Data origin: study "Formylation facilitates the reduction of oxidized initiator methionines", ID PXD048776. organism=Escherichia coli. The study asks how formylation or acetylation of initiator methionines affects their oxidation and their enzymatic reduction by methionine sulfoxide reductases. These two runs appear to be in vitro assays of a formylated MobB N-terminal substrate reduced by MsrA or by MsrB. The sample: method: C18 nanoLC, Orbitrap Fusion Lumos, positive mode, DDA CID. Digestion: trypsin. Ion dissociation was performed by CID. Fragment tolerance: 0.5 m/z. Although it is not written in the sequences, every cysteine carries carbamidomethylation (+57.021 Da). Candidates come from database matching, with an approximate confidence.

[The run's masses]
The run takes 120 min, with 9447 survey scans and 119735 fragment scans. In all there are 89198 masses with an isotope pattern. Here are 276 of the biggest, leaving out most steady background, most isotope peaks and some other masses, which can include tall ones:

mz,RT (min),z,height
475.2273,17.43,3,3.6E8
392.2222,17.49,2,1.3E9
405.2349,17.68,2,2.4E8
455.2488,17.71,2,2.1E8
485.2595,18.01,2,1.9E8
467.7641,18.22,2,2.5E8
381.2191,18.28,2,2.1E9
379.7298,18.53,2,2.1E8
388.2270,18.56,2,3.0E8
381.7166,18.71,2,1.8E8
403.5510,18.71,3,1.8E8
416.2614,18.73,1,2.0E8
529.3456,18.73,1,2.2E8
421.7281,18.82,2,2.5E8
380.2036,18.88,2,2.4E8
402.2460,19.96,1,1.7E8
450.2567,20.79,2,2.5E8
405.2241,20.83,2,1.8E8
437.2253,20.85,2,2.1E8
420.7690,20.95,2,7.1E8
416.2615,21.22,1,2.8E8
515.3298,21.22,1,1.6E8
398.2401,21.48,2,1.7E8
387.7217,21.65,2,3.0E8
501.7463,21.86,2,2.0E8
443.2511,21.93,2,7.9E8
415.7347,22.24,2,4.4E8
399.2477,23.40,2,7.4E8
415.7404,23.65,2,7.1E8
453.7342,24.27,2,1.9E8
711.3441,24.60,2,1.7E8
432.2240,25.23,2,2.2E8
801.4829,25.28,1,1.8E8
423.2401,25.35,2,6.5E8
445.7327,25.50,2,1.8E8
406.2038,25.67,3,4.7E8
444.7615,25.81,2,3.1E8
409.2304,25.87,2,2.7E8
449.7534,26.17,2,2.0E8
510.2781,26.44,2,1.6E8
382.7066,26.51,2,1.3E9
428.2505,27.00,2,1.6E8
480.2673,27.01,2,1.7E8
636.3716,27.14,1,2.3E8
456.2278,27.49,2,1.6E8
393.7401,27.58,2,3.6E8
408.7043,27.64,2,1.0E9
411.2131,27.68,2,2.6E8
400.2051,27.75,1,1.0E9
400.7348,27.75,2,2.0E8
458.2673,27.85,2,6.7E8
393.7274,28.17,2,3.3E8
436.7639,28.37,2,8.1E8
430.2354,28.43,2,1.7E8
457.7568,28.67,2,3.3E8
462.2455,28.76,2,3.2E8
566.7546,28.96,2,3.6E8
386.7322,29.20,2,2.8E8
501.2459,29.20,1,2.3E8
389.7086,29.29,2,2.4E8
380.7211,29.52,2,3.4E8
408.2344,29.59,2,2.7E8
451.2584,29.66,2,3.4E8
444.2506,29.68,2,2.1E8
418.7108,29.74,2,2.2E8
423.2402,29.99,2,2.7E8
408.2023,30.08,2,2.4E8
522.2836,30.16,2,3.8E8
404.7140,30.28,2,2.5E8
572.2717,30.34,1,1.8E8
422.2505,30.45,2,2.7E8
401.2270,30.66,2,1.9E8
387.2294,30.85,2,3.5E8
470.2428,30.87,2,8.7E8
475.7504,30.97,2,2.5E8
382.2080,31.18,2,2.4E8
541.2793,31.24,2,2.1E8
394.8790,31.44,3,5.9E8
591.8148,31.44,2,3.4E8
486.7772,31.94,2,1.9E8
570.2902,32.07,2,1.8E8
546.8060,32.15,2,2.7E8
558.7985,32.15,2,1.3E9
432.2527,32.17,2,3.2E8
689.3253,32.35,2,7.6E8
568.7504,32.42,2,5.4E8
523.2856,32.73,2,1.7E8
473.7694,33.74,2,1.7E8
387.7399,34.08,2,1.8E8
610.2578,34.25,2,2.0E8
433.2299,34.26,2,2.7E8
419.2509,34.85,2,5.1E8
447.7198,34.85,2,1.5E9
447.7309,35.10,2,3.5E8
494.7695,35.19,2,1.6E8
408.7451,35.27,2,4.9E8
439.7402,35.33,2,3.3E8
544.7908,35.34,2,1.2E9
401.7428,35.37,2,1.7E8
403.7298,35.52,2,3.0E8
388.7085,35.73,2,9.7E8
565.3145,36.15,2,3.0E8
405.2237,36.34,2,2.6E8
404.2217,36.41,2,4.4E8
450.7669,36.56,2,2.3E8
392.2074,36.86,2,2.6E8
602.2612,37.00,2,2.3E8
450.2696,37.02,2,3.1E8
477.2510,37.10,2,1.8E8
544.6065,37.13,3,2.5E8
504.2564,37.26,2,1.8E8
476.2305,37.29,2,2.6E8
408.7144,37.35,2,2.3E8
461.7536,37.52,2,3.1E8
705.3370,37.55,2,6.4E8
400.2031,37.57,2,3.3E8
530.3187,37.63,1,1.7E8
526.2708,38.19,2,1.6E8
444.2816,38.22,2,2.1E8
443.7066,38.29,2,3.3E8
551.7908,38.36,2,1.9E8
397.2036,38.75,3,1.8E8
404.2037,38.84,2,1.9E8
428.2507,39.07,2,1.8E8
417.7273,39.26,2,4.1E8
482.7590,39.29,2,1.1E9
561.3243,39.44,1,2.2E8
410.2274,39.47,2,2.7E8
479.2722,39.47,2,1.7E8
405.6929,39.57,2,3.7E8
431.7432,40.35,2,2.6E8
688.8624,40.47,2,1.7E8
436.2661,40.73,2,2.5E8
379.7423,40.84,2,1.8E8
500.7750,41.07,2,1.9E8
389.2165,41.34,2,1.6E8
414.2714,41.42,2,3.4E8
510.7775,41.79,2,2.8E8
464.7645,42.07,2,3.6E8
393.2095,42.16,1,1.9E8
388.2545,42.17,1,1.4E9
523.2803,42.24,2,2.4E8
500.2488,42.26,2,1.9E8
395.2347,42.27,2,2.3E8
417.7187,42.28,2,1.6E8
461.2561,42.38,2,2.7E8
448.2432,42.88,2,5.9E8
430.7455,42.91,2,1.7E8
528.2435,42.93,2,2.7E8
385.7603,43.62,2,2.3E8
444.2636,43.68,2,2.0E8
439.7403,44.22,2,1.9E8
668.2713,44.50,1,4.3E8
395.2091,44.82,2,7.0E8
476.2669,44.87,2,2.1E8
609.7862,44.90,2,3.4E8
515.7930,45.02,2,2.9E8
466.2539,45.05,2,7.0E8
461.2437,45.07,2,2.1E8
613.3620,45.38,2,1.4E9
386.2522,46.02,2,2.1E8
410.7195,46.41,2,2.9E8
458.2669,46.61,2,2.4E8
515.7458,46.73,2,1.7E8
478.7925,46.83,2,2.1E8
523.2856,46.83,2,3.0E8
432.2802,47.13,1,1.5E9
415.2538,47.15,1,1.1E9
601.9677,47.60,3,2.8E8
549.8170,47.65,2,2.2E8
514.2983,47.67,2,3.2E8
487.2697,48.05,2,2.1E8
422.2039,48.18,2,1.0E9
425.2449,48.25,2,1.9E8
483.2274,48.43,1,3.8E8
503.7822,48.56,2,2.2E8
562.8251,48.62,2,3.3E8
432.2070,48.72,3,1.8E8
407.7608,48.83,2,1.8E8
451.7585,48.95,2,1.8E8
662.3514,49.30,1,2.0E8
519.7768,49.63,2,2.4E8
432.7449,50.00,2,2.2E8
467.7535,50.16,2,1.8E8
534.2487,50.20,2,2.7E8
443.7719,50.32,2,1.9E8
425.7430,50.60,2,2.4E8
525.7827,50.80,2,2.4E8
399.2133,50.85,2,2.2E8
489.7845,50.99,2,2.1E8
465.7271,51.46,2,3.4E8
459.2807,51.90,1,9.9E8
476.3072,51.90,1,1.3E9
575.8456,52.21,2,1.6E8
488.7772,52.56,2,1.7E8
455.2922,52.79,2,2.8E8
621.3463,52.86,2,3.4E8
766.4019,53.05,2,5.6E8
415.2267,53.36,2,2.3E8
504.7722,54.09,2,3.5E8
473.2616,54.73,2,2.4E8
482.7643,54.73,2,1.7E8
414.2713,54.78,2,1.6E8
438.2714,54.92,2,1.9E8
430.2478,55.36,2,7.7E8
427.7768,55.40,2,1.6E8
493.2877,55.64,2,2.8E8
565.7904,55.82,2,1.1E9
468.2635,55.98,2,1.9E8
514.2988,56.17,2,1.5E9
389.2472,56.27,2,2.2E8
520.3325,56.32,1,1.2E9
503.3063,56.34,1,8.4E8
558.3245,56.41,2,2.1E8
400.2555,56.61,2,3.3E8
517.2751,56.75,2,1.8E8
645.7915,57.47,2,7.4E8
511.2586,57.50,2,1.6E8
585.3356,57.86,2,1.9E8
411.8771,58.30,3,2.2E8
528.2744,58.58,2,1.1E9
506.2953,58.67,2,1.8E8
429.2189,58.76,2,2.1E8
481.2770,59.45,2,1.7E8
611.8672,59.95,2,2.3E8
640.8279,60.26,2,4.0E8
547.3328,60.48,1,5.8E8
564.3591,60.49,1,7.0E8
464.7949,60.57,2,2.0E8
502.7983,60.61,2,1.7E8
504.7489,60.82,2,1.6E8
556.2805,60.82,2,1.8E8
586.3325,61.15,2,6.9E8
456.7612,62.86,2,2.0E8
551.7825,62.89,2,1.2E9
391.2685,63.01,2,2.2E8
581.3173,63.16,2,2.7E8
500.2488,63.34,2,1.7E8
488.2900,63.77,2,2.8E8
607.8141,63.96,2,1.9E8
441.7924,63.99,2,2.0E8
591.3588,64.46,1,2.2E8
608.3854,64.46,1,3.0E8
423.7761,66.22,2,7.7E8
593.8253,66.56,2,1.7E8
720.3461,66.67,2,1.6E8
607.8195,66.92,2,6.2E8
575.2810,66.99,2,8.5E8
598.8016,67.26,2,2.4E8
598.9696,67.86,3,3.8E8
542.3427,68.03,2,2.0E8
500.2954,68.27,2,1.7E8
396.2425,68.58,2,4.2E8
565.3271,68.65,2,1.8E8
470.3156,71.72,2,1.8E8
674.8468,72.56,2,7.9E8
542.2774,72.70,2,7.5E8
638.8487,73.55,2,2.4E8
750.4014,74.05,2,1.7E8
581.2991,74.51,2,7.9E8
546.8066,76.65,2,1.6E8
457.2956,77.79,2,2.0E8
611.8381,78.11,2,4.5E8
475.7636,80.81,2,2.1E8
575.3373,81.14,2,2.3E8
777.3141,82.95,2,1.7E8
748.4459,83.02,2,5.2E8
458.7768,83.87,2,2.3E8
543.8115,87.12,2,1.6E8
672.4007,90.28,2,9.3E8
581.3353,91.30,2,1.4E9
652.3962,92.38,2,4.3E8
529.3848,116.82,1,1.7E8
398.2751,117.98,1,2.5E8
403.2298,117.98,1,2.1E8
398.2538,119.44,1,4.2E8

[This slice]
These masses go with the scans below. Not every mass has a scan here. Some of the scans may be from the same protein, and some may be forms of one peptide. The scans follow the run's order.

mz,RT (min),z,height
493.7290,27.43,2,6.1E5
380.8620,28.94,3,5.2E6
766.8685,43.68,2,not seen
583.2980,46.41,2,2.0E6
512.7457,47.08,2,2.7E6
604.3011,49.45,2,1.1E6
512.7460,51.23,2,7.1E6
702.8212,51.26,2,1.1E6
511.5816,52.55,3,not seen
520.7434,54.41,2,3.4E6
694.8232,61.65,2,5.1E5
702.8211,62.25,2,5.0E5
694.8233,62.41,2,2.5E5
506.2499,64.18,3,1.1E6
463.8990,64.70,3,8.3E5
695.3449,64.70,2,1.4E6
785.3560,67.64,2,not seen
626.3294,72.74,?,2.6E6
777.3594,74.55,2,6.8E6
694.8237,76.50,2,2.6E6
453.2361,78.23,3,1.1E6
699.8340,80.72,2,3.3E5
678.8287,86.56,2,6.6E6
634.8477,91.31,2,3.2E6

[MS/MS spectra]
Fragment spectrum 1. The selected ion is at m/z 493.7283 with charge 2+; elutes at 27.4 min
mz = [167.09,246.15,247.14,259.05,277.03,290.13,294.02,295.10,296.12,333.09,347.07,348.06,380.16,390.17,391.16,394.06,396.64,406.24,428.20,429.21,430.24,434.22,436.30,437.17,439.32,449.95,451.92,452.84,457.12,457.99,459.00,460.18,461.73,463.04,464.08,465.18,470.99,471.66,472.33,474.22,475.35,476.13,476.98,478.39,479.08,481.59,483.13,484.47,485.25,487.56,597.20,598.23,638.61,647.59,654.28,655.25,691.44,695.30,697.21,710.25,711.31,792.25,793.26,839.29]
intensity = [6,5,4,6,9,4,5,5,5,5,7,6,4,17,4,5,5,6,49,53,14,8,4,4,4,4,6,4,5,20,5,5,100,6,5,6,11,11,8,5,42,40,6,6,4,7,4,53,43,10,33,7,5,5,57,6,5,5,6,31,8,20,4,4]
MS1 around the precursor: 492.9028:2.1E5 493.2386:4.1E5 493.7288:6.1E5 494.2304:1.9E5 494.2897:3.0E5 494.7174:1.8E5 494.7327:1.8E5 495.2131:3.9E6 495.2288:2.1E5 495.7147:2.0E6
Putative peptide: M[Oxidation]EIYTGEK, probability 99%
Protein: Isocitrate dehydrogenase [NADP] (icd, P08200)
Annotation:
mz,ion
277.03,b2+
333.09,y3+
390.17,b3+
391.16,b3+ M+1
434.22,y4+
484.47,parent-H2O++
597.20,y5+
598.23,y5+ M+1
654.28,b5+
655.25,b5+ M+1
710.25,y6+
711.31,b6+

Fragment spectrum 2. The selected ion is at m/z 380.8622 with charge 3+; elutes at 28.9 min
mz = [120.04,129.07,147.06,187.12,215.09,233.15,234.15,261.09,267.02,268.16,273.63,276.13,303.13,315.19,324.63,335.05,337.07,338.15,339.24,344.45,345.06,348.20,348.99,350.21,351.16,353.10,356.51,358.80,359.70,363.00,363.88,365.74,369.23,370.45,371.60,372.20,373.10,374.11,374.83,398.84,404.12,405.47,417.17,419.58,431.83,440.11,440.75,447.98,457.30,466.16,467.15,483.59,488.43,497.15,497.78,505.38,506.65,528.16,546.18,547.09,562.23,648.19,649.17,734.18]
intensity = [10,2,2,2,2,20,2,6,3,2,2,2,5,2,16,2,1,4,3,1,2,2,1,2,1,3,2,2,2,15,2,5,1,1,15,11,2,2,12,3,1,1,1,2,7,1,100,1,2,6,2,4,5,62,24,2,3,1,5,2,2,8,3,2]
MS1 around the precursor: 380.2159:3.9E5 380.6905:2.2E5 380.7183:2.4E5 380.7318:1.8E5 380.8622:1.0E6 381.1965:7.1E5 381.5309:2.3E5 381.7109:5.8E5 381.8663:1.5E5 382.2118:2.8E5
Putative peptide: FLREEM[Dioxidation]GVK, probability 90%
Protein: Isocitrate dehydrogenase [NADP] (icd, P08200)
Annotation:
mz,ion
120.04,imm(F)
233.15,a2+
261.09,b2+
303.13,y3+
338.15,b5++
363.00,y6++
374.83,parent-H2O+++
440.75,y7++
466.16,y4+
467.15,y4+ M+1
497.15,y8++
546.18,b4+
547.09,b4+ M+1

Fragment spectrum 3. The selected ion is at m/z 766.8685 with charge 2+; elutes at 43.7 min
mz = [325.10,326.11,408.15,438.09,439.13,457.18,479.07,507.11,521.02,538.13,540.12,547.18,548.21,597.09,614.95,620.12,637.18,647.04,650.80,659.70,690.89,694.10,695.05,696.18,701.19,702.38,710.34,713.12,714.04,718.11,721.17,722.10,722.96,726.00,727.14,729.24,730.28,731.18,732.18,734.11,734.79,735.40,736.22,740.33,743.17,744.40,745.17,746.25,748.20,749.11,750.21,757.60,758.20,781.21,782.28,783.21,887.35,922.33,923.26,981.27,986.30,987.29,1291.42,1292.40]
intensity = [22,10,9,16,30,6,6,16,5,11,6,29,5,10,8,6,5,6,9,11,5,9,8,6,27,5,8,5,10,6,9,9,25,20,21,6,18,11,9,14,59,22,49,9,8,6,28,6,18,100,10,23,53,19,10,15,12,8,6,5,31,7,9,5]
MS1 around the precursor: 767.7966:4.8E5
Putative peptide: KISW[Dioxidation]M[Oxidation]EIYTGEK, probability 40%
Protein: Isocitrate dehydrogenase [NADP] (icd, P08200), if the peptide is right
Annotation:
mz,ion
547.18,b4+
548.21,b4+ M+1
597.09,y5+
710.34,y6+
758.20,parent-H2O++
986.30,y8+
987.29,y8+ M+1
1291.42,y10+
1292.40,y10+ M+1

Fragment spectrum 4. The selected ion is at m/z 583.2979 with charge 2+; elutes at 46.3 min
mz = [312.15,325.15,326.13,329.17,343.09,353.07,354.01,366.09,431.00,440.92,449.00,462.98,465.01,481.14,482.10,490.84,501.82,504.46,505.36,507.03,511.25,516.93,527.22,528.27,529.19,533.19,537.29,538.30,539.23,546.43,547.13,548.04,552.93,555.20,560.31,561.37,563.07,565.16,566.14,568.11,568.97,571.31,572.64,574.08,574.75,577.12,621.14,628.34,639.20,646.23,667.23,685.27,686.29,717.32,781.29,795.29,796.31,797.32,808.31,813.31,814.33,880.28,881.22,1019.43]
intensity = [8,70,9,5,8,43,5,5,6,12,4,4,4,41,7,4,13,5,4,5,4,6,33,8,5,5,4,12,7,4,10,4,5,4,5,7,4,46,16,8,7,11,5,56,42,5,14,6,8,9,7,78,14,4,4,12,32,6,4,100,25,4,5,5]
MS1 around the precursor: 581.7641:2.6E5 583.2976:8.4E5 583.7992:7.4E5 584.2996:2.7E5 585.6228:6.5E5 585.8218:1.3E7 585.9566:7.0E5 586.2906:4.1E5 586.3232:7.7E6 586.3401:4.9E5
Putative peptide: [Delta:H(2)C(2)]-YYQGTPSPVK, probability 80%
Protein: Isocitrate dehydrogenase [NADP] (icd, P08200), if the peptide is right
Annotation:
mz,ion
325.15,a2+ or y3-H2O+
343.09,y3+ or y7++
353.07,b2+
354.01,b2+ M+1
481.14,b3+
482.10,b3+ M+1
527.22,y5+
528.27,y5+ M+1
538.30,b4+
574.08,parent-H2O++
621.14,b5-H2O+
628.34,y6+
639.20,b5+
667.23,y7-H2O+
685.27,y7+
686.29,y7+ M+1
795.29,a7+ or y8-H2O+
796.31,y8-NH3+
797.32,y8-NH3+ M+1
813.31,y8+
814.33,y8+ M+1
1019.43,b9+

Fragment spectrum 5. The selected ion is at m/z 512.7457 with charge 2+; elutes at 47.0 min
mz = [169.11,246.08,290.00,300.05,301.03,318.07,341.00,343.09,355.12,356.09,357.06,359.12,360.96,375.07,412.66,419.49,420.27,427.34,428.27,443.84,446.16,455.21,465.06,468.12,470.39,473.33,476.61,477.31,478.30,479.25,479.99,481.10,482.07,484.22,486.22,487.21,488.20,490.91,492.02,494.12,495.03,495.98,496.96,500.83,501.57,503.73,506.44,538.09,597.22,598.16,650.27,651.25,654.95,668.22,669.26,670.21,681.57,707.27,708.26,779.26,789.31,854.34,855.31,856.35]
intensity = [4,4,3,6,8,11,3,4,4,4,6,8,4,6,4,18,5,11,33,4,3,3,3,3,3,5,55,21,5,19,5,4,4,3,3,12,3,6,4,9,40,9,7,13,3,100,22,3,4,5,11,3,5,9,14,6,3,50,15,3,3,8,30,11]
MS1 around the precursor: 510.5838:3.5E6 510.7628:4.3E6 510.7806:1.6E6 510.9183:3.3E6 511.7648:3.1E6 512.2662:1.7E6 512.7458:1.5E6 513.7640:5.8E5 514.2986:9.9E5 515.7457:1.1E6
Putative peptide: DW[Oxidation]GYQLAR, probability 90%
Protein: Isocitrate dehydrogenase [NADP] (icd, P08200)
Annotation:
mz,ion
246.08,y2+
290.00,a2+
300.05,b2-H2O+
301.03,b2-NH3+
318.07,b2+
357.06,b3-H2O+
359.12,y3+
375.07,b3+
487.21,y4+
488.20,y4+ M+1
503.73,parent-H2O++
538.09,b4+
650.27,y5+
651.25,y5+ M+1
707.27,y6+
708.26,y6+ M+1
779.26,b6+

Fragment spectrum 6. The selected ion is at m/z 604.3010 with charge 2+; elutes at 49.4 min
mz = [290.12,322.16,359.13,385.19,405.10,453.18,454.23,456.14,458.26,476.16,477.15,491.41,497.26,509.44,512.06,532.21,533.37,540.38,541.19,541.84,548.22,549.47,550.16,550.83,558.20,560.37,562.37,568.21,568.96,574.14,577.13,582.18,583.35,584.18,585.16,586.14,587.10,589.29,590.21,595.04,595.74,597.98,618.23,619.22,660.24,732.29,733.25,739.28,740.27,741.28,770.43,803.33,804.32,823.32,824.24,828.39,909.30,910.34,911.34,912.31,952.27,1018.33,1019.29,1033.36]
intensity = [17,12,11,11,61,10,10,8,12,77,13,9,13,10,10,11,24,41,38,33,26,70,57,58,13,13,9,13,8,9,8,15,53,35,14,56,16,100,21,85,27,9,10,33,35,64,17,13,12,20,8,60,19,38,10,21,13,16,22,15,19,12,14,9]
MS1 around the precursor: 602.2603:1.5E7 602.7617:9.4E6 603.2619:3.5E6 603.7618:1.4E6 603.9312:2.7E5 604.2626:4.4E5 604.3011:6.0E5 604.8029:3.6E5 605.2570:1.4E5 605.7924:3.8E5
Putative peptide: AAIEYAIAN[Deamidated]DR, probability 98%
Protein: Isocitrate dehydrogenase [NADP] (icd, P08200)
Annotation:
mz,ion
290.12,y2+
385.19,b4+
405.10,y3+
476.16,y4+
477.15,y4+ M+1
533.37,y9++
548.22,b5+
589.29,y5+
590.21,y5+ M+1
595.04,parent-H2O++
619.22,b6+
660.24,y6+
732.29,b7+
733.25,b7+ M+1
803.33,b8+
804.32,b8+ M+1
823.32,y7+
824.24,y7+ M+1
952.27,y8+
1033.36,b10+

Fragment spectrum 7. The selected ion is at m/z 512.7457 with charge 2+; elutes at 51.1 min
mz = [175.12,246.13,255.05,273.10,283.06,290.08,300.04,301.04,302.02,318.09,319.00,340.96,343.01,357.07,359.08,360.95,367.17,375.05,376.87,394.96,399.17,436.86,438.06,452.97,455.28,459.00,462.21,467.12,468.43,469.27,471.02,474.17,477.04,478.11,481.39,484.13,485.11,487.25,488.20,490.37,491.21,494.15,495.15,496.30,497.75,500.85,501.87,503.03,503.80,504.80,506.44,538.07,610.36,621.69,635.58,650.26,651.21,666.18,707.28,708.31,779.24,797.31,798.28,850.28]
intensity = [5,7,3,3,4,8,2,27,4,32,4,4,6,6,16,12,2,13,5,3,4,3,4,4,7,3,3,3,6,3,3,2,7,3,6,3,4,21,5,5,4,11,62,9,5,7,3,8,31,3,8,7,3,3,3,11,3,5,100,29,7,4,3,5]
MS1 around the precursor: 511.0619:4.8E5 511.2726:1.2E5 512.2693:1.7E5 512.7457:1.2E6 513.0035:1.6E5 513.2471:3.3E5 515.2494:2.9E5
Same precursor as scan 5, but 4 min later. Shared peaks include scan 5's b3+, b4+, b6+, y2+, y3+, y4+, y5+ and y6+.
Putative peptide: DW[Oxidation]GYQLAR, probability 90%
Protein: Isocitrate dehydrogenase [NADP] (icd, P08200)
Annotation:
mz,ion
175.12,y1+
246.13,y2+
290.08,a2+
300.04,b2-H2O+
301.04,b2-NH3+
318.09,b2+
357.07,b3-H2O+
359.08,y3+
375.05,b3+
487.25,y4+
488.20,y4+ M+1
503.80,parent-H2O++
538.07,b4+
650.26,y5+
651.21,y5+ M+1
666.18,b5+
707.28,y6+
708.31,y6+ M+1
779.24,b6+
850.28,b7+

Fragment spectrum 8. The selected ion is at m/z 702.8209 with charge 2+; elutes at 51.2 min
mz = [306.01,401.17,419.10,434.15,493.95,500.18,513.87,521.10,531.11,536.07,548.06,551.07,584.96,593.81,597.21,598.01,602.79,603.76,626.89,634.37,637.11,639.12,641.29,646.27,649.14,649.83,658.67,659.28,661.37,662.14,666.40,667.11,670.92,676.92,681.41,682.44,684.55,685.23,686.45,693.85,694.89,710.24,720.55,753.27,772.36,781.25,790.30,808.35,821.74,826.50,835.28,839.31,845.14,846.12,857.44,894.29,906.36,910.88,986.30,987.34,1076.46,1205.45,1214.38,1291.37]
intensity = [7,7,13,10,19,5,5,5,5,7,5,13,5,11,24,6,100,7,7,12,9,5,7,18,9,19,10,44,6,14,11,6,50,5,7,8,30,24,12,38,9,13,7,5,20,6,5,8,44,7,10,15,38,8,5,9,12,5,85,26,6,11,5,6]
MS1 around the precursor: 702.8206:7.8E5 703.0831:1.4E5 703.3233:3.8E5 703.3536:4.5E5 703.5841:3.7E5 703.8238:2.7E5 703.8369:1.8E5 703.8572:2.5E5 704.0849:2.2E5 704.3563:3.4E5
Compared with scan 1, this peptide measures about 418.19 Da heavier. Shared peaks include scan 1's y4+, y5+ and y6+. Shifted by that mass: that scan's b3+ to 808.35 (b6+ here).
Putative peptide: ISW[Dioxidation]M[Oxidation]EIYTGEK, probability 90%
Protein: Isocitrate dehydrogenase [NADP] (icd, P08200)
Annotation:
mz,ion
401.17,b3-H2O+
419.10,b3+
434.15,y4+
493.95,y8++
548.06,b4-H2O+
593.81,y9-H2O++
597.21,y5+
602.79,y9++
646.27,y10++
667.11,a5+
693.85,parent-H2O++
710.24,y6+
790.30,b6-H2O+
808.35,b6+
839.31,y7+
986.30,y8+
987.34,y8+ M+1
1291.37,y10+

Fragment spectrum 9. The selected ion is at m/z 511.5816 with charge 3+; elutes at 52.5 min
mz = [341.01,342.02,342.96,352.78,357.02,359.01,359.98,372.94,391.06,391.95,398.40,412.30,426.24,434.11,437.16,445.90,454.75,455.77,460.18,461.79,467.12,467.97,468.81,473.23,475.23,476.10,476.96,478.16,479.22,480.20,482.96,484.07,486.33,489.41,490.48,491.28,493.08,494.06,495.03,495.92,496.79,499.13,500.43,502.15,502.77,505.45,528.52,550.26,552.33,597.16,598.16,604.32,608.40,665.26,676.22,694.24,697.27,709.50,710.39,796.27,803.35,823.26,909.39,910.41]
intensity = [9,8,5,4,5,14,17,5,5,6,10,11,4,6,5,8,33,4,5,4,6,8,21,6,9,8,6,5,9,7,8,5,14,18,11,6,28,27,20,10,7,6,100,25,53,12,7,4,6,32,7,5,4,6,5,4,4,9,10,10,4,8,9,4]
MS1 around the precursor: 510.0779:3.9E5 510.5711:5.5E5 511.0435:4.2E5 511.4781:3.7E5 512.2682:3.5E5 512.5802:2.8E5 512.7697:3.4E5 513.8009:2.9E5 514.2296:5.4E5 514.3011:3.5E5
Putative peptide: KISW[Dioxidation]M[Oxidation]EIYTGEK, probability 25%
Protein: Isocitrate dehydrogenase [NADP] (icd, P08200), if the peptide is right
Annotation:
mz,ion
412.30,b6++
434.11,y4+
468.81,b7++
597.16,y5+
598.16,y5+ M+1
710.39,y6+
823.26,b6+

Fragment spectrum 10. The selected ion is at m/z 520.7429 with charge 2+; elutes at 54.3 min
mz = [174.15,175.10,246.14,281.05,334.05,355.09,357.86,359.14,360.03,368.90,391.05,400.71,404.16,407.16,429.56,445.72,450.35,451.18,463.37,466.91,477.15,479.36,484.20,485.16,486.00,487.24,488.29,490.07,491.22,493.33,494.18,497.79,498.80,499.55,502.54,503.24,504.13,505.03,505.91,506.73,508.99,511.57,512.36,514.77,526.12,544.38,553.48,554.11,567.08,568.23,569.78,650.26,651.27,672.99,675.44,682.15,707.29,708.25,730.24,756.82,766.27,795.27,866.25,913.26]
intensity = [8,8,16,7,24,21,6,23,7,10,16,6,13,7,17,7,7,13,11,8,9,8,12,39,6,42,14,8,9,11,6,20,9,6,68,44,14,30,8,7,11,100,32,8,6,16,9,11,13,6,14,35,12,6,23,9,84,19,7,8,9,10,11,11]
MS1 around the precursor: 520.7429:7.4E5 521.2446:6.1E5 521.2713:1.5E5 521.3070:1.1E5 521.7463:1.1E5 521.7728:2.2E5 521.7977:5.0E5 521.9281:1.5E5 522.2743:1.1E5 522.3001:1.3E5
Relative to scan 5, this peptide measures about 15.99 Da heavier. Recurring here: scan 5's y2+, y3+, y4+, y5+ and y6+. Moved by the same mass: that scan's b2+ to 334.05, b3+ to 391.05, b4+ to 554.11, b6+ to 795.27.
Putative peptide: DW[Dioxidation]GYQLAR, probability 90%
Protein: Isocitrate dehydrogenase [NADP] (icd, P08200)
Annotation:
mz,ion
175.10,y1+
246.14,y2+
334.05,b2+
359.14,y3+
360.03,y3+ M+1
391.05,b3+
463.37,y7++
487.24,y4+
488.29,y4+ M+1
511.57,parent-H2O++
526.12,a4+
554.11,b4+
650.26,y5+
651.27,y5+ M+1
682.15,b5+
707.29,y6+
708.25,y6+ M+1
795.27,b6+
866.25,b7+

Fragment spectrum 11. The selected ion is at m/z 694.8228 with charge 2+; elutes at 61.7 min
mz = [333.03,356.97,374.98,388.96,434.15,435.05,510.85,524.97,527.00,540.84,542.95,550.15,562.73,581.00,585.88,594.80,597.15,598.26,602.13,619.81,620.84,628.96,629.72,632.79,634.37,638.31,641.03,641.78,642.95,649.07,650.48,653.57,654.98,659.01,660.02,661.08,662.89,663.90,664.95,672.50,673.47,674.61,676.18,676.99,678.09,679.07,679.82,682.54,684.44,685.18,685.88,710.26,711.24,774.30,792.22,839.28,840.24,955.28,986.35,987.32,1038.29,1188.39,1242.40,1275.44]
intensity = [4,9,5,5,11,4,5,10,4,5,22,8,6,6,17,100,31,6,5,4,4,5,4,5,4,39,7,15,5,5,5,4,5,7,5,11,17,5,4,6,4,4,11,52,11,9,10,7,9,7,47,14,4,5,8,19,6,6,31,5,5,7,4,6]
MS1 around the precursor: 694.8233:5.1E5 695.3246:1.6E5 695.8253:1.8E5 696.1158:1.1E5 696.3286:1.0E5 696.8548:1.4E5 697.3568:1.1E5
Against scan 8, the neutral mass is about 16.00 Da lighter. Shared peaks include that scan's y4+, y5+, y6+, y7+ and y8+. Shifted by that mass, divided by the ion's charge: that scan's b6+ to 792.22, y9++ to 594.80, y10+ to 1275.44, y10++ to 638.31.
Putative peptide: ISW[Oxidation]M[Oxidation]EIYTGEK, probability 90%
Protein: Isocitrate dehydrogenase [NADP] (icd, P08200)
Annotation:
mz,ion
333.03,y3+
434.15,y4+
435.05,y4+ M+1
550.15,b4+
585.88,y9-H2O++
594.80,y9++
597.15,y5+
598.26,y5+ M+1
638.31,y10++
661.08,b5-H2O+
685.88,parent-H2O++
710.26,y6+
711.24,y6+ M+1
774.30,b6-H2O+
792.22,b6+
839.28,y7+
840.24,y7+ M+1
955.28,b7+
986.35,y8+
987.32,y8+ M+1
1038.29,b8-H2O+
1188.39,y9+
1242.40,b10+
1275.44,y10+

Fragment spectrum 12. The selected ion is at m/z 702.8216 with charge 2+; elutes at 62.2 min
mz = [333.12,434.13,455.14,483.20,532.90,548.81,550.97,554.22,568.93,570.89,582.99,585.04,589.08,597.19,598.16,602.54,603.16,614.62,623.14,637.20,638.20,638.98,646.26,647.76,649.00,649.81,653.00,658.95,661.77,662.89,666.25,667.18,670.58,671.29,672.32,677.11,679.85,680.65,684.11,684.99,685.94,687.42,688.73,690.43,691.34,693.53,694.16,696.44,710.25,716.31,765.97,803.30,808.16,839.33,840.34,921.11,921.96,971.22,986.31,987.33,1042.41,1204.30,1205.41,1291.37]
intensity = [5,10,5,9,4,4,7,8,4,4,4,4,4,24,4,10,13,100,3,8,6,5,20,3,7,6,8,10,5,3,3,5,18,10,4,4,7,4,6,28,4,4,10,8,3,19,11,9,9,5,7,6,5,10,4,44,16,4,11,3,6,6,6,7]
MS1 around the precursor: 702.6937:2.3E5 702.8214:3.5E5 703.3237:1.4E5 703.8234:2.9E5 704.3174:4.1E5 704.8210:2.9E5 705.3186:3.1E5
Same precursor as scan 8, but 11 min later. The peaks in common include scan 8's y4+, y5+, y6+, y7+, y8+, y9++, y10+ and y10++.
Putative peptide: ISW[Dioxidation]M[Oxidation]EIYTGEK, probability 90%
Protein: Isocitrate dehydrogenase [NADP] (icd, P08200)
Annotation:
mz,ion
333.12,y3+
434.13,y4+
597.19,y5+
598.16,y5+ M+1
603.16,y9++
646.26,y10++
667.18,a5+
677.11,b5-H2O+
693.53,parent-H2O++
710.25,y6+
808.16,b6+
839.33,y7+
840.34,y7+ M+1
971.22,b7+
986.31,y8+
987.33,y8+ M+1
1291.37,y10+

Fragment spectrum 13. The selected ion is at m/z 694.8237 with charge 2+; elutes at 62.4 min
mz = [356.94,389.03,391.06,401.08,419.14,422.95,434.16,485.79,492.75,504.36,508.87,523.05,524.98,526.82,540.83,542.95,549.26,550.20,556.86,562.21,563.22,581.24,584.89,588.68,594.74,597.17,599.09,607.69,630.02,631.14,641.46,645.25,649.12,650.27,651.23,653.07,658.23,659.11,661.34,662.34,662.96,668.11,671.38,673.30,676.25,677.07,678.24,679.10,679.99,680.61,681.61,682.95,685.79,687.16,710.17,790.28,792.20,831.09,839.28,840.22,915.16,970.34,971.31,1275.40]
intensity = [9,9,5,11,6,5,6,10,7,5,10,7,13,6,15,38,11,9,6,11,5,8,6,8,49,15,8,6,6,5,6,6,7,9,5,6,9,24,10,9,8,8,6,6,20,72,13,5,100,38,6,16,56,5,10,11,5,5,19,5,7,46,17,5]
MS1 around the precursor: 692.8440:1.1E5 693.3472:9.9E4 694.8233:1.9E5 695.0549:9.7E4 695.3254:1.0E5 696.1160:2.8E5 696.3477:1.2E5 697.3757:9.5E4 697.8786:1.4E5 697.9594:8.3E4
Relative to scan 8, the neutral mass is about 15.99 Da lighter. The peaks in common include scan 8's b3+, y4+, y5+, y6+ and y7+. Shifted by that mass, divided by the ion's charge: that scan's b6+ to 792.20, y8+ to 970.34, y8++ to 485.79, y9++ to 594.74, y10+ to 1275.40.
Putative peptide: ISW[Dioxidation]MEIYTGEK, probability 90%
Protein: Isocitrate dehydrogenase [NADP] (icd, P08200)
Annotation:
mz,ion
391.06,a3+
401.08,b3-H2O+
419.14,b3+
434.16,y4+
485.79,y8++
594.74,y9++
597.17,y5+
685.79,parent-H2O++
710.17,y6+
792.20,b6+
839.28,y7+
840.22,y7+ M+1
970.34,y8+
971.31,y8+ M+1
1275.40,y10+

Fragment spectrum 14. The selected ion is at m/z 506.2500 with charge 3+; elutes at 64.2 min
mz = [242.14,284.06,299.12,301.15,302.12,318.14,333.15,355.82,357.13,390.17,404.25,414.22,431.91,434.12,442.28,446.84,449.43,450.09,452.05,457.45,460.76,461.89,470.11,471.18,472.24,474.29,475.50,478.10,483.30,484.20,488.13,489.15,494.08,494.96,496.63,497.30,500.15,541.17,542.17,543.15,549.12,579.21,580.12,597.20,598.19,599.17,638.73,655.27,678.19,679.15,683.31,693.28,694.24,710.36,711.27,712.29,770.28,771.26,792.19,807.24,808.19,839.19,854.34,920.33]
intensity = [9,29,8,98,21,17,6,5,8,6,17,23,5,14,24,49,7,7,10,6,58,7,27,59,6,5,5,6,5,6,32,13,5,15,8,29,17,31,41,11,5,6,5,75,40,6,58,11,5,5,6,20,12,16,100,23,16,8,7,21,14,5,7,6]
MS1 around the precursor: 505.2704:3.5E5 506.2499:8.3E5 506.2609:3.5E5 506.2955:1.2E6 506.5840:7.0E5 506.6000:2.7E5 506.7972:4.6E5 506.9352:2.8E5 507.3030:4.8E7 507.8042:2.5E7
Compared with scan 11, this peptide measures about 128.10 Da heavier. Recurring here: that scan's y3+, y4+, y5+, y6+ and y10++. Moved by the same mass: that scan's b4+ to 678.19 (b5+ here), b6+ to 920.33 (b7+ here).
Putative peptide: KISW[Oxidation]M[Oxidation]EIYTGEK, probability 70%
Protein: Isocitrate dehydrogenase [NADP] (icd, P08200), if the peptide is right
Annotation:
mz,ion
242.14,b2+
299.12,y5++
301.15,a3+
333.15,y3+
355.82,y6++
404.25,b6++
434.12,y4+
460.76,b7++
500.15,parent-H2O+++
542.17,b8++
579.21,y5-H2O+
597.20,y5+
638.73,y10++
678.19,b5+
693.28,y6-NH3+
694.24,y6-NH3+ M+1
710.36,y6+
807.24,b6+
808.19,b6+ M+1
920.33,b7+

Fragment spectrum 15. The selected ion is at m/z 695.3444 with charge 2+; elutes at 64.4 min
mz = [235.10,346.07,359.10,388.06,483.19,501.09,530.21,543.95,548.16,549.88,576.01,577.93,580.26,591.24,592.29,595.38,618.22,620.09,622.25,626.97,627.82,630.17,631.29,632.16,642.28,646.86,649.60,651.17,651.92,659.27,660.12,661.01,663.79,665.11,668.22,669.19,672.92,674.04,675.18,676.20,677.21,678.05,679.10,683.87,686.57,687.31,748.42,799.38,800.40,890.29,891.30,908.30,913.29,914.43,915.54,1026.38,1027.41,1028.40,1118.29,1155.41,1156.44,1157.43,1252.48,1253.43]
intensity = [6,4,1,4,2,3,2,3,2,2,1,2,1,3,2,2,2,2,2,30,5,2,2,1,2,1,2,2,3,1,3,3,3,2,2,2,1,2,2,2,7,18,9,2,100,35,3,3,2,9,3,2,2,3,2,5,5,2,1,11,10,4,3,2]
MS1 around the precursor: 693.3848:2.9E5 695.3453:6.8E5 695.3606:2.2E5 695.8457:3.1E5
Putative peptide: HPELTDM[Dioxidation]VIFR, probability 85%
Protein: Isocitrate dehydrogenase [NADP] (icd, P08200)
Annotation:
mz,ion
235.10,b2+
346.07,b3-H2O+
626.97,y10++
675.18,b6-H2O+
686.57,parent-H2O++
687.31,parent-NH3++
1026.38,y8+
1155.41,y9+
1156.44,y9+ M+1
1252.48,y10+
1253.43,y10+ M+1

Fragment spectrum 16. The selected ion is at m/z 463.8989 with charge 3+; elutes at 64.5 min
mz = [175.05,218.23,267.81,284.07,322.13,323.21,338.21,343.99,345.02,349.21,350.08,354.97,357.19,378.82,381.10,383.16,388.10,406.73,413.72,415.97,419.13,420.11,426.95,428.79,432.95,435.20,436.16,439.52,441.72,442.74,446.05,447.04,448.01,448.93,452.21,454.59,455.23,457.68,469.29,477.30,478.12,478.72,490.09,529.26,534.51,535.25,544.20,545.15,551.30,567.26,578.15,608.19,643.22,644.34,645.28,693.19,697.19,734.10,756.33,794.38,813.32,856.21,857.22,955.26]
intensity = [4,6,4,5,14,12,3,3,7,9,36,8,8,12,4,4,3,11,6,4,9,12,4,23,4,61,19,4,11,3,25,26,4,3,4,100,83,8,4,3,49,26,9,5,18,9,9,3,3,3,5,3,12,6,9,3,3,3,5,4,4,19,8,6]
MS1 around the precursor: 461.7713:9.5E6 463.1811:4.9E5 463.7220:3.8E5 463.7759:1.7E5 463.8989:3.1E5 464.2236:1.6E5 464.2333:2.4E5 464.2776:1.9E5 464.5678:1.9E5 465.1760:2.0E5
Putative peptide: HPELTDM[Dioxidation]VIFR, probability 90%
Protein: Isocitrate dehydrogenase [NADP] (icd, P08200)
Annotation:
mz,ion
175.05,y1+
322.13,y2+
349.21,y5++
406.73,y6++
428.79,b7++
435.20,y3+
436.16,y3+ M+1
477.30,b4+
478.12,b8++
535.25,b9++
693.19,b6+
697.19,y5+
856.21,b7+
857.22,b7+ M+1
955.26,b8+

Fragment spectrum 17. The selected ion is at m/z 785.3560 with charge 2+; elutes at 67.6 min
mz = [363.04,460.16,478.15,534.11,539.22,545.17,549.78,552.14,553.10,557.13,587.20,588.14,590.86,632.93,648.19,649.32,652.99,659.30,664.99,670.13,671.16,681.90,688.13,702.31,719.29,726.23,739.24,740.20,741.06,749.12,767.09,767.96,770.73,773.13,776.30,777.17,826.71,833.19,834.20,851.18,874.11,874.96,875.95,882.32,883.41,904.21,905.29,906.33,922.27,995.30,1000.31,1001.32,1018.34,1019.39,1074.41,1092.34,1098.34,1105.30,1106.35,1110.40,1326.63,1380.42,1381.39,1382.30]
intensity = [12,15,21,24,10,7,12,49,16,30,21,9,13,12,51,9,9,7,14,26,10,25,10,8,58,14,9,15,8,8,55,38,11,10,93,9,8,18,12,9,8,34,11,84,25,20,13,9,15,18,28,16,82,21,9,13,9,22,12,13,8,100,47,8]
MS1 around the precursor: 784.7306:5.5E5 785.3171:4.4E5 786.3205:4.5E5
Putative peptide: ENSEDIYAGIEW[Oxidation]K, probability 75%
Protein: Isocitrate dehydrogenase [NADP] (icd, P08200), if the peptide is right
Annotation:
mz,ion
460.16,b4+ or y3-H2O+
478.15,y3+
557.13,b5-H2O+
648.19,y5+
649.32,y5+ M+1
670.13,b6-H2O+
688.13,b6+
702.31,y6-NH3+
719.29,y6+
776.30,parent-H2O++
833.19,b7-H2O+
851.18,b7+
882.32,y7+
883.41,y7+ M+1
904.21,b8-H2O+
922.27,b8+
995.30,y8+
1074.41,b10-H2O+
1092.34,b10+
1110.40,y9+
1326.63,y11+

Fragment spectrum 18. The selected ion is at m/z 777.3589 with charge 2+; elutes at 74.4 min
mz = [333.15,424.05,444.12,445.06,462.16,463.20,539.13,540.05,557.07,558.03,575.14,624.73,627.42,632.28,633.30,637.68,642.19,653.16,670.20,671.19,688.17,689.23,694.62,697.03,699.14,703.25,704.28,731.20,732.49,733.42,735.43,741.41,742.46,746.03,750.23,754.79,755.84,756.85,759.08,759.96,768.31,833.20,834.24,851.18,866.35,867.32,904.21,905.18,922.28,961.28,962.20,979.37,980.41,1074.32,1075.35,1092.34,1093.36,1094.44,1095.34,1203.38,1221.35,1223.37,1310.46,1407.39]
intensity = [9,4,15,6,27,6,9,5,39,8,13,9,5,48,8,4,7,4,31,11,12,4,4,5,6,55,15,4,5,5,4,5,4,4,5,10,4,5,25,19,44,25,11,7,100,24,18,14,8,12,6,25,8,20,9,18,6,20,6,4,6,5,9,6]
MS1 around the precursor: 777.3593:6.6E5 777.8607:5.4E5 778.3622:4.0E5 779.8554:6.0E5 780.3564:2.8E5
Putative peptide: ENSEDIYAGIEWK, probability 99%
Protein: Isocitrate dehydrogenase [NADP] (icd, P08200)
Annotation:
mz,ion
333.15,y2+
444.12,y3-H2O+
462.16,y3+
463.20,y3+ M+1
557.07,b5-H2O+
575.14,b5+ or y4+
632.28,y5+
633.30,y5+ M+1
670.20,b6-H2O+
688.17,b6+
689.23,b6+ M+1
703.25,y6+
704.28,y6+ M+1
768.31,parent-H2O++
833.20,b7-H2O+
851.18,b7+
866.35,y7+
867.32,y7+ M+1
904.21,b8-H2O+
922.28,b8+
961.28,b9-H2O+
979.37,y8+ or b9+
1074.32,b10-H2O+
1092.34,b10+
1093.36,b10+ M+1
1094.44,y9+
1095.34,y9+ M+1
1203.38,b11-H2O+
1221.35,b11+
1223.37,y10+
1310.46,y11+

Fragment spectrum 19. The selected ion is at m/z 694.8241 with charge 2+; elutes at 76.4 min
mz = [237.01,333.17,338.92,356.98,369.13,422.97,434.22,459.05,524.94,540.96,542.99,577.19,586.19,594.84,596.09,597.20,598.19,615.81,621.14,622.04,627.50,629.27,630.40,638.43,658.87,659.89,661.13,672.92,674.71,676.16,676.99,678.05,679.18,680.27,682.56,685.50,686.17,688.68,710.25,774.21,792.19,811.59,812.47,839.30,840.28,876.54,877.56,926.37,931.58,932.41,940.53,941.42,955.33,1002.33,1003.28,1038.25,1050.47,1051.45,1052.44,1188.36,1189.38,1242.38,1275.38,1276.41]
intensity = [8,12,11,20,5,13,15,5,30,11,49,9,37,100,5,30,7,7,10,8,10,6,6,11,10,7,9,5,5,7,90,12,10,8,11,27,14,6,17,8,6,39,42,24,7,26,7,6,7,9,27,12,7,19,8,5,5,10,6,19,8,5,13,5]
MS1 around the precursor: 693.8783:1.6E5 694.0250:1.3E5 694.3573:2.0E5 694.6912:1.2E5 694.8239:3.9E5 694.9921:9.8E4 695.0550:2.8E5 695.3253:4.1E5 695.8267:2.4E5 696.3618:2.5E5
Same precursor as scan 13, but 14 min later. A modification may sit on another residue here, which would move the fragments between the two sites. Recurring here: scan 13's b6+, y4+, y5+, y6+, y7+, y9++ and y10+.
Putative peptide: ISWM[Dioxidation]EIYTGEK, probability 90%
Protein: Isocitrate dehydrogenase [NADP] (icd, P08200)
Annotation:
mz,ion
333.17,y3+
369.13,b3-H2O+
434.22,y4+
594.84,y9++
597.20,y5+
598.19,y5+ M+1
629.27,y10-H2O++
638.43,y10++
661.13,b5-H2O+
679.18,b5+
710.25,y6+
774.21,b6-H2O+
792.19,b6+
839.30,y7+
840.28,y7+ M+1
955.33,b7+
1002.33,y8+
1003.28,y8+ M+1
1038.25,b8-H2O+
1188.36,y9+
1189.38,y9+ M+1
1242.38,b10+
1275.38,y10+
1276.41,y10+ M+1

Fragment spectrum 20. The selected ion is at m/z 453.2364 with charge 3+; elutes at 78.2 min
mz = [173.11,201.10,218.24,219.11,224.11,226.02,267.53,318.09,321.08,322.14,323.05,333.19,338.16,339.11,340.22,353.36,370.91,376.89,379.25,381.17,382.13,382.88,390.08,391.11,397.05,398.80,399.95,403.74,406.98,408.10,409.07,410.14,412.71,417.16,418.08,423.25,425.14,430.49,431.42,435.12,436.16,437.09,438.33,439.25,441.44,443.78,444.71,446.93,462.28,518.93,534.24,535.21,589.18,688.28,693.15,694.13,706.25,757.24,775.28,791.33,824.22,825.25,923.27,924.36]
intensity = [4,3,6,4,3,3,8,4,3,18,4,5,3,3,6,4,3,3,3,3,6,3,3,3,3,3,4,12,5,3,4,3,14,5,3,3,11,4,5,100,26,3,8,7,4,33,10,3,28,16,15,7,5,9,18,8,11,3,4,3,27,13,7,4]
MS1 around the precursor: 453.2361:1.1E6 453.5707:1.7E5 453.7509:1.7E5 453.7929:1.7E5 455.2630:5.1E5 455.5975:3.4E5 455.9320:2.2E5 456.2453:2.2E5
Compared with scan 16, the neutral mass is about 31.99 Da lighter. The peaks in common include scan 16's b6+, y2+ and y3+. Shifted by that mass, divided by the ion's charge: scan 16's b7+ to 824.22, b7++ to 412.71, b8+ to 923.27, b8++ to 462.28, b9++ to 518.93.
Putative peptide: HPELTDMVIFR, probability 99%
Protein: Isocitrate dehydrogenase [NADP] (icd, P08200)
Annotation:
mz,ion
267.53,y4++
322.14,y2+
333.19,y5++
403.74,b7-H2O++
412.71,b7++
417.16,y3-H2O+
435.12,y3+
436.16,y3+ M+1
462.28,b8++
518.93,b9++
534.24,y4+
535.21,y4+ M+1
693.15,b6+
694.13,b6+ M+1
824.22,b7+
825.25,b7+ M+1
923.27,b8+
924.36,b8+ M+1

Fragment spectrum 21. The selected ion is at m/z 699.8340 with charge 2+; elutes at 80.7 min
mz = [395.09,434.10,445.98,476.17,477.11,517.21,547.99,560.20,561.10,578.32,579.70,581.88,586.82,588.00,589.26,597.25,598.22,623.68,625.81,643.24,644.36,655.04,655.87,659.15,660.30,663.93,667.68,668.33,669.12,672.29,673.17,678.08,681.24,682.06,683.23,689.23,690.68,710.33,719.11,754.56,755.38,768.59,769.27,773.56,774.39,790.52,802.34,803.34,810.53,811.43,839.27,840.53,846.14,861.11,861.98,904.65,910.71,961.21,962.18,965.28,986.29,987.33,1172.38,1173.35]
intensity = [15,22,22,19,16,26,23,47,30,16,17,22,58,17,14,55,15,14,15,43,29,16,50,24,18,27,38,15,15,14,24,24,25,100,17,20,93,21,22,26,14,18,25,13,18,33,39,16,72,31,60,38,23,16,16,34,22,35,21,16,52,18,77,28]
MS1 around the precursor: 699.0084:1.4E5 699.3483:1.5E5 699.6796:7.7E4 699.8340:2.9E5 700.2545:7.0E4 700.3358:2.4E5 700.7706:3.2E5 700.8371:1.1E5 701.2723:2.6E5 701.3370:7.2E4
Relative to scan 11, this peptide measures about 10.02 Da heavier. Shared peaks include scan 11's y4+, y5+, y6+, y7+ and y8+. Moved by the same mass: that scan's b4+ to 560.20, b6+ to 802.34, b7+ to 965.28.
Putative peptide: [Delta:H(2)C(2)]-ISWM[Oxidation]EIYTGEK, probability 60%
Protein: Isocitrate dehydrogenase [NADP] (icd, P08200), if the peptide is right
Annotation:
mz,ion
395.09,b3-H2O+
434.10,y4+
560.20,b4+
586.82,y9++
597.25,y5+
598.22,y5+ M+1
689.23,b5+
690.68,parent-H2O++
710.33,y6+
802.34,b6+
803.34,b6+ M+1
839.27,y7+
965.28,b7+
986.29,y8+
987.33,y8+ M+1
1172.38,y9+
1173.35,y9+ M+1

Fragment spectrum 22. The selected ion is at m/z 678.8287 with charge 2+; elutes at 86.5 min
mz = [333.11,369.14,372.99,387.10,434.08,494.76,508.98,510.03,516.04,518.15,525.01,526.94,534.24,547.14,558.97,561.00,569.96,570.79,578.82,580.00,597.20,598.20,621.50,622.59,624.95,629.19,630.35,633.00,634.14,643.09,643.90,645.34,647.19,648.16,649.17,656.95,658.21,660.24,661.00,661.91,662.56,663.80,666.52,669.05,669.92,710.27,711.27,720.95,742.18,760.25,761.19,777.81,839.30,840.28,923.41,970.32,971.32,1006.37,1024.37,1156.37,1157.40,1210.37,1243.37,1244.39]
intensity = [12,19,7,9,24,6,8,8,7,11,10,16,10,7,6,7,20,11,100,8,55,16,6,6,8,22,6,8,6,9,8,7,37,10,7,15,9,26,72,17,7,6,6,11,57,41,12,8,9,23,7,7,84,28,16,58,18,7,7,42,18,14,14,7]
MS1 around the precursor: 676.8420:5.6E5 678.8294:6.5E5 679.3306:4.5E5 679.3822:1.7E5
Against scan 11, this peptide measures about 31.99 Da lighter. Recurring here: that scan's y3+, y4+, y5+, y6+ and y7+. Shifted by that mass: that scan's b4+ to 518.15, b6+ to 760.25, b7+ to 923.41, b10+ to 1210.37, y9+ to 1156.37.
Putative peptide: ISWMEIYTGEK, probability 99%
Protein: Isocitrate dehydrogenase [NADP] (icd, P08200)
Annotation:
mz,ion
333.11,y3+
369.14,b3-H2O+
387.10,b3+
434.08,y4+
518.15,b4+
578.82,y9++
597.20,y5+
598.20,y5+ M+1
629.19,b5-H2O+
630.35,b5-H2O+ M+1
647.19,b5+
648.16,b5+ M+1
669.92,parent-H2O++
710.27,y6+
711.27,y6+ M+1
742.18,b6-H2O+
760.25,b6+
761.19,b6+ M+1
839.30,y7+
840.28,y7+ M+1
923.41,b7+
970.32,y8+
971.32,y8+ M+1
1006.37,b8-H2O+
1024.37,b8+
1156.37,y9+
1157.40,y9+ M+1
1210.37,b10+
1243.37,y10+
1244.39,y10+ M+1

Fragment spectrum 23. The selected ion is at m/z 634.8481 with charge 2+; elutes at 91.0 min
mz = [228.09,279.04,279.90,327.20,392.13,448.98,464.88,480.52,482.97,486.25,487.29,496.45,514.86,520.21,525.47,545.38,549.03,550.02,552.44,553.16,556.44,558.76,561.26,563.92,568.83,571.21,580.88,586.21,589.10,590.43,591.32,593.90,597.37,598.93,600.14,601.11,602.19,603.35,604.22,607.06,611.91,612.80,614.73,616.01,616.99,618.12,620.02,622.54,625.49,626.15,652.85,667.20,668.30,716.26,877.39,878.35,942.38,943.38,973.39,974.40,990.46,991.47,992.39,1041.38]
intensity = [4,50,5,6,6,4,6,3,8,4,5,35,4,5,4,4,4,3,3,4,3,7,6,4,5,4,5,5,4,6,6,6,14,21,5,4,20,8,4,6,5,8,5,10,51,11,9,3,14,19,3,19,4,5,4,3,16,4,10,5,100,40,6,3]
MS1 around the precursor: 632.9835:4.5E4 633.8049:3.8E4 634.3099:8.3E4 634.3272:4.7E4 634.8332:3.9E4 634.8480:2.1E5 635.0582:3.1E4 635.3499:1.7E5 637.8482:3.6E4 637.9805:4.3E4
Putative peptide: LNVPENPIIPY, probability 98%
Protein: Isocitrate dehydrogenase [NADP] (icd, P08200)
Annotation:
mz,ion
228.09,b2+
279.04,y2+
327.20,b3+
392.13,y3+
487.29,y4-H2O+
553.16,b5+
602.19,y5+
603.35,y5+ M+1
667.20,b6+
668.30,b6+ M+1
716.26,y6+
877.39,b8+
942.38,y8+
943.38,y8+ M+1
973.39,b9-NH3+
974.40,b9-NH3+ M+1
990.46,b9+
991.47,b9+ M+1
1041.38,y9+

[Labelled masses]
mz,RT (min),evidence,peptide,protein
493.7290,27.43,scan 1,M[Oxidation]EIYTGEK,icd
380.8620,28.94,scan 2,FLREEM[Dioxidation]GVK,icd
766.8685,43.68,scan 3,KISW[Dioxidation]M[Oxidation]EIYTGEK (only a guess),"icd, if the peptide is right"
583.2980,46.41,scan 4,[Delta:H(2)C(2)]-YYQGTPSPVK (uncertain),"icd, if the peptide is right"
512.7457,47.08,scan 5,DW[Oxidation]GYQLAR,icd
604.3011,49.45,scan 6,AAIEYAIAN[Deamidated]DR,icd
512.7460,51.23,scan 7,DW[Oxidation]GYQLAR,icd
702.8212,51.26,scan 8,ISW[Dioxidation]M[Oxidation]EIYTGEK,icd
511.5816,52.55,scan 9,KISW[Dioxidation]M[Oxidation]EIYTGEK (only a guess),"icd, if the peptide is right"
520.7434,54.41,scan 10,DW[Dioxidation]GYQLAR,icd
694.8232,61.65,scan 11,ISW[Oxidation]M[Oxidation]EIYTGEK,icd
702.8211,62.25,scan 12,ISW[Dioxidation]M[Oxidation]EIYTGEK,icd
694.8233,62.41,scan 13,ISW[Dioxidation]MEIYTGEK,icd
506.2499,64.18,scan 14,KISW[Oxidation]M[Oxidation]EIYTGEK (uncertain),"icd, if the peptide is right"
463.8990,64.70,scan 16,HPELTDM[Dioxidation]VIFR,icd
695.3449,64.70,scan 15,HPELTDM[Dioxidation]VIFR,icd
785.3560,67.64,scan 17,ENSEDIYAGIEW[Oxidation]K (uncertain),"icd, if the peptide is right"
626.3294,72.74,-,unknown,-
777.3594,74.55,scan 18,ENSEDIYAGIEWK,icd
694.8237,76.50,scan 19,ISWM[Dioxidation]EIYTGEK,icd
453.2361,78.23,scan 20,HPELTDMVIFR,icd
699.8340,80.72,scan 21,[Delta:H(2)C(2)]-ISWM[Oxidation]EIYTGEK (uncertain),"icd, if the peptide is right"
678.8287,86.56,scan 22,ISWMEIYTGEK,icd
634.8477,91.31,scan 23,LNVPENPIIPY,icd

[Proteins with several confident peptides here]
- Scans 1, 2, 5, 6, 7, 8, 10, 11, 12, 13, 15, 16, 18, 19, 20, 22 and 23: 8 peptides of Isocitrate dehydrogenase [NADP] (icd, P08200). These scans cover residues 21-31, 63-73, 143-166, 178-186, 212-222 and 243-250 of its 416 residues. Scans 3, 4, 9, 14, 17 and 21 may belong here too.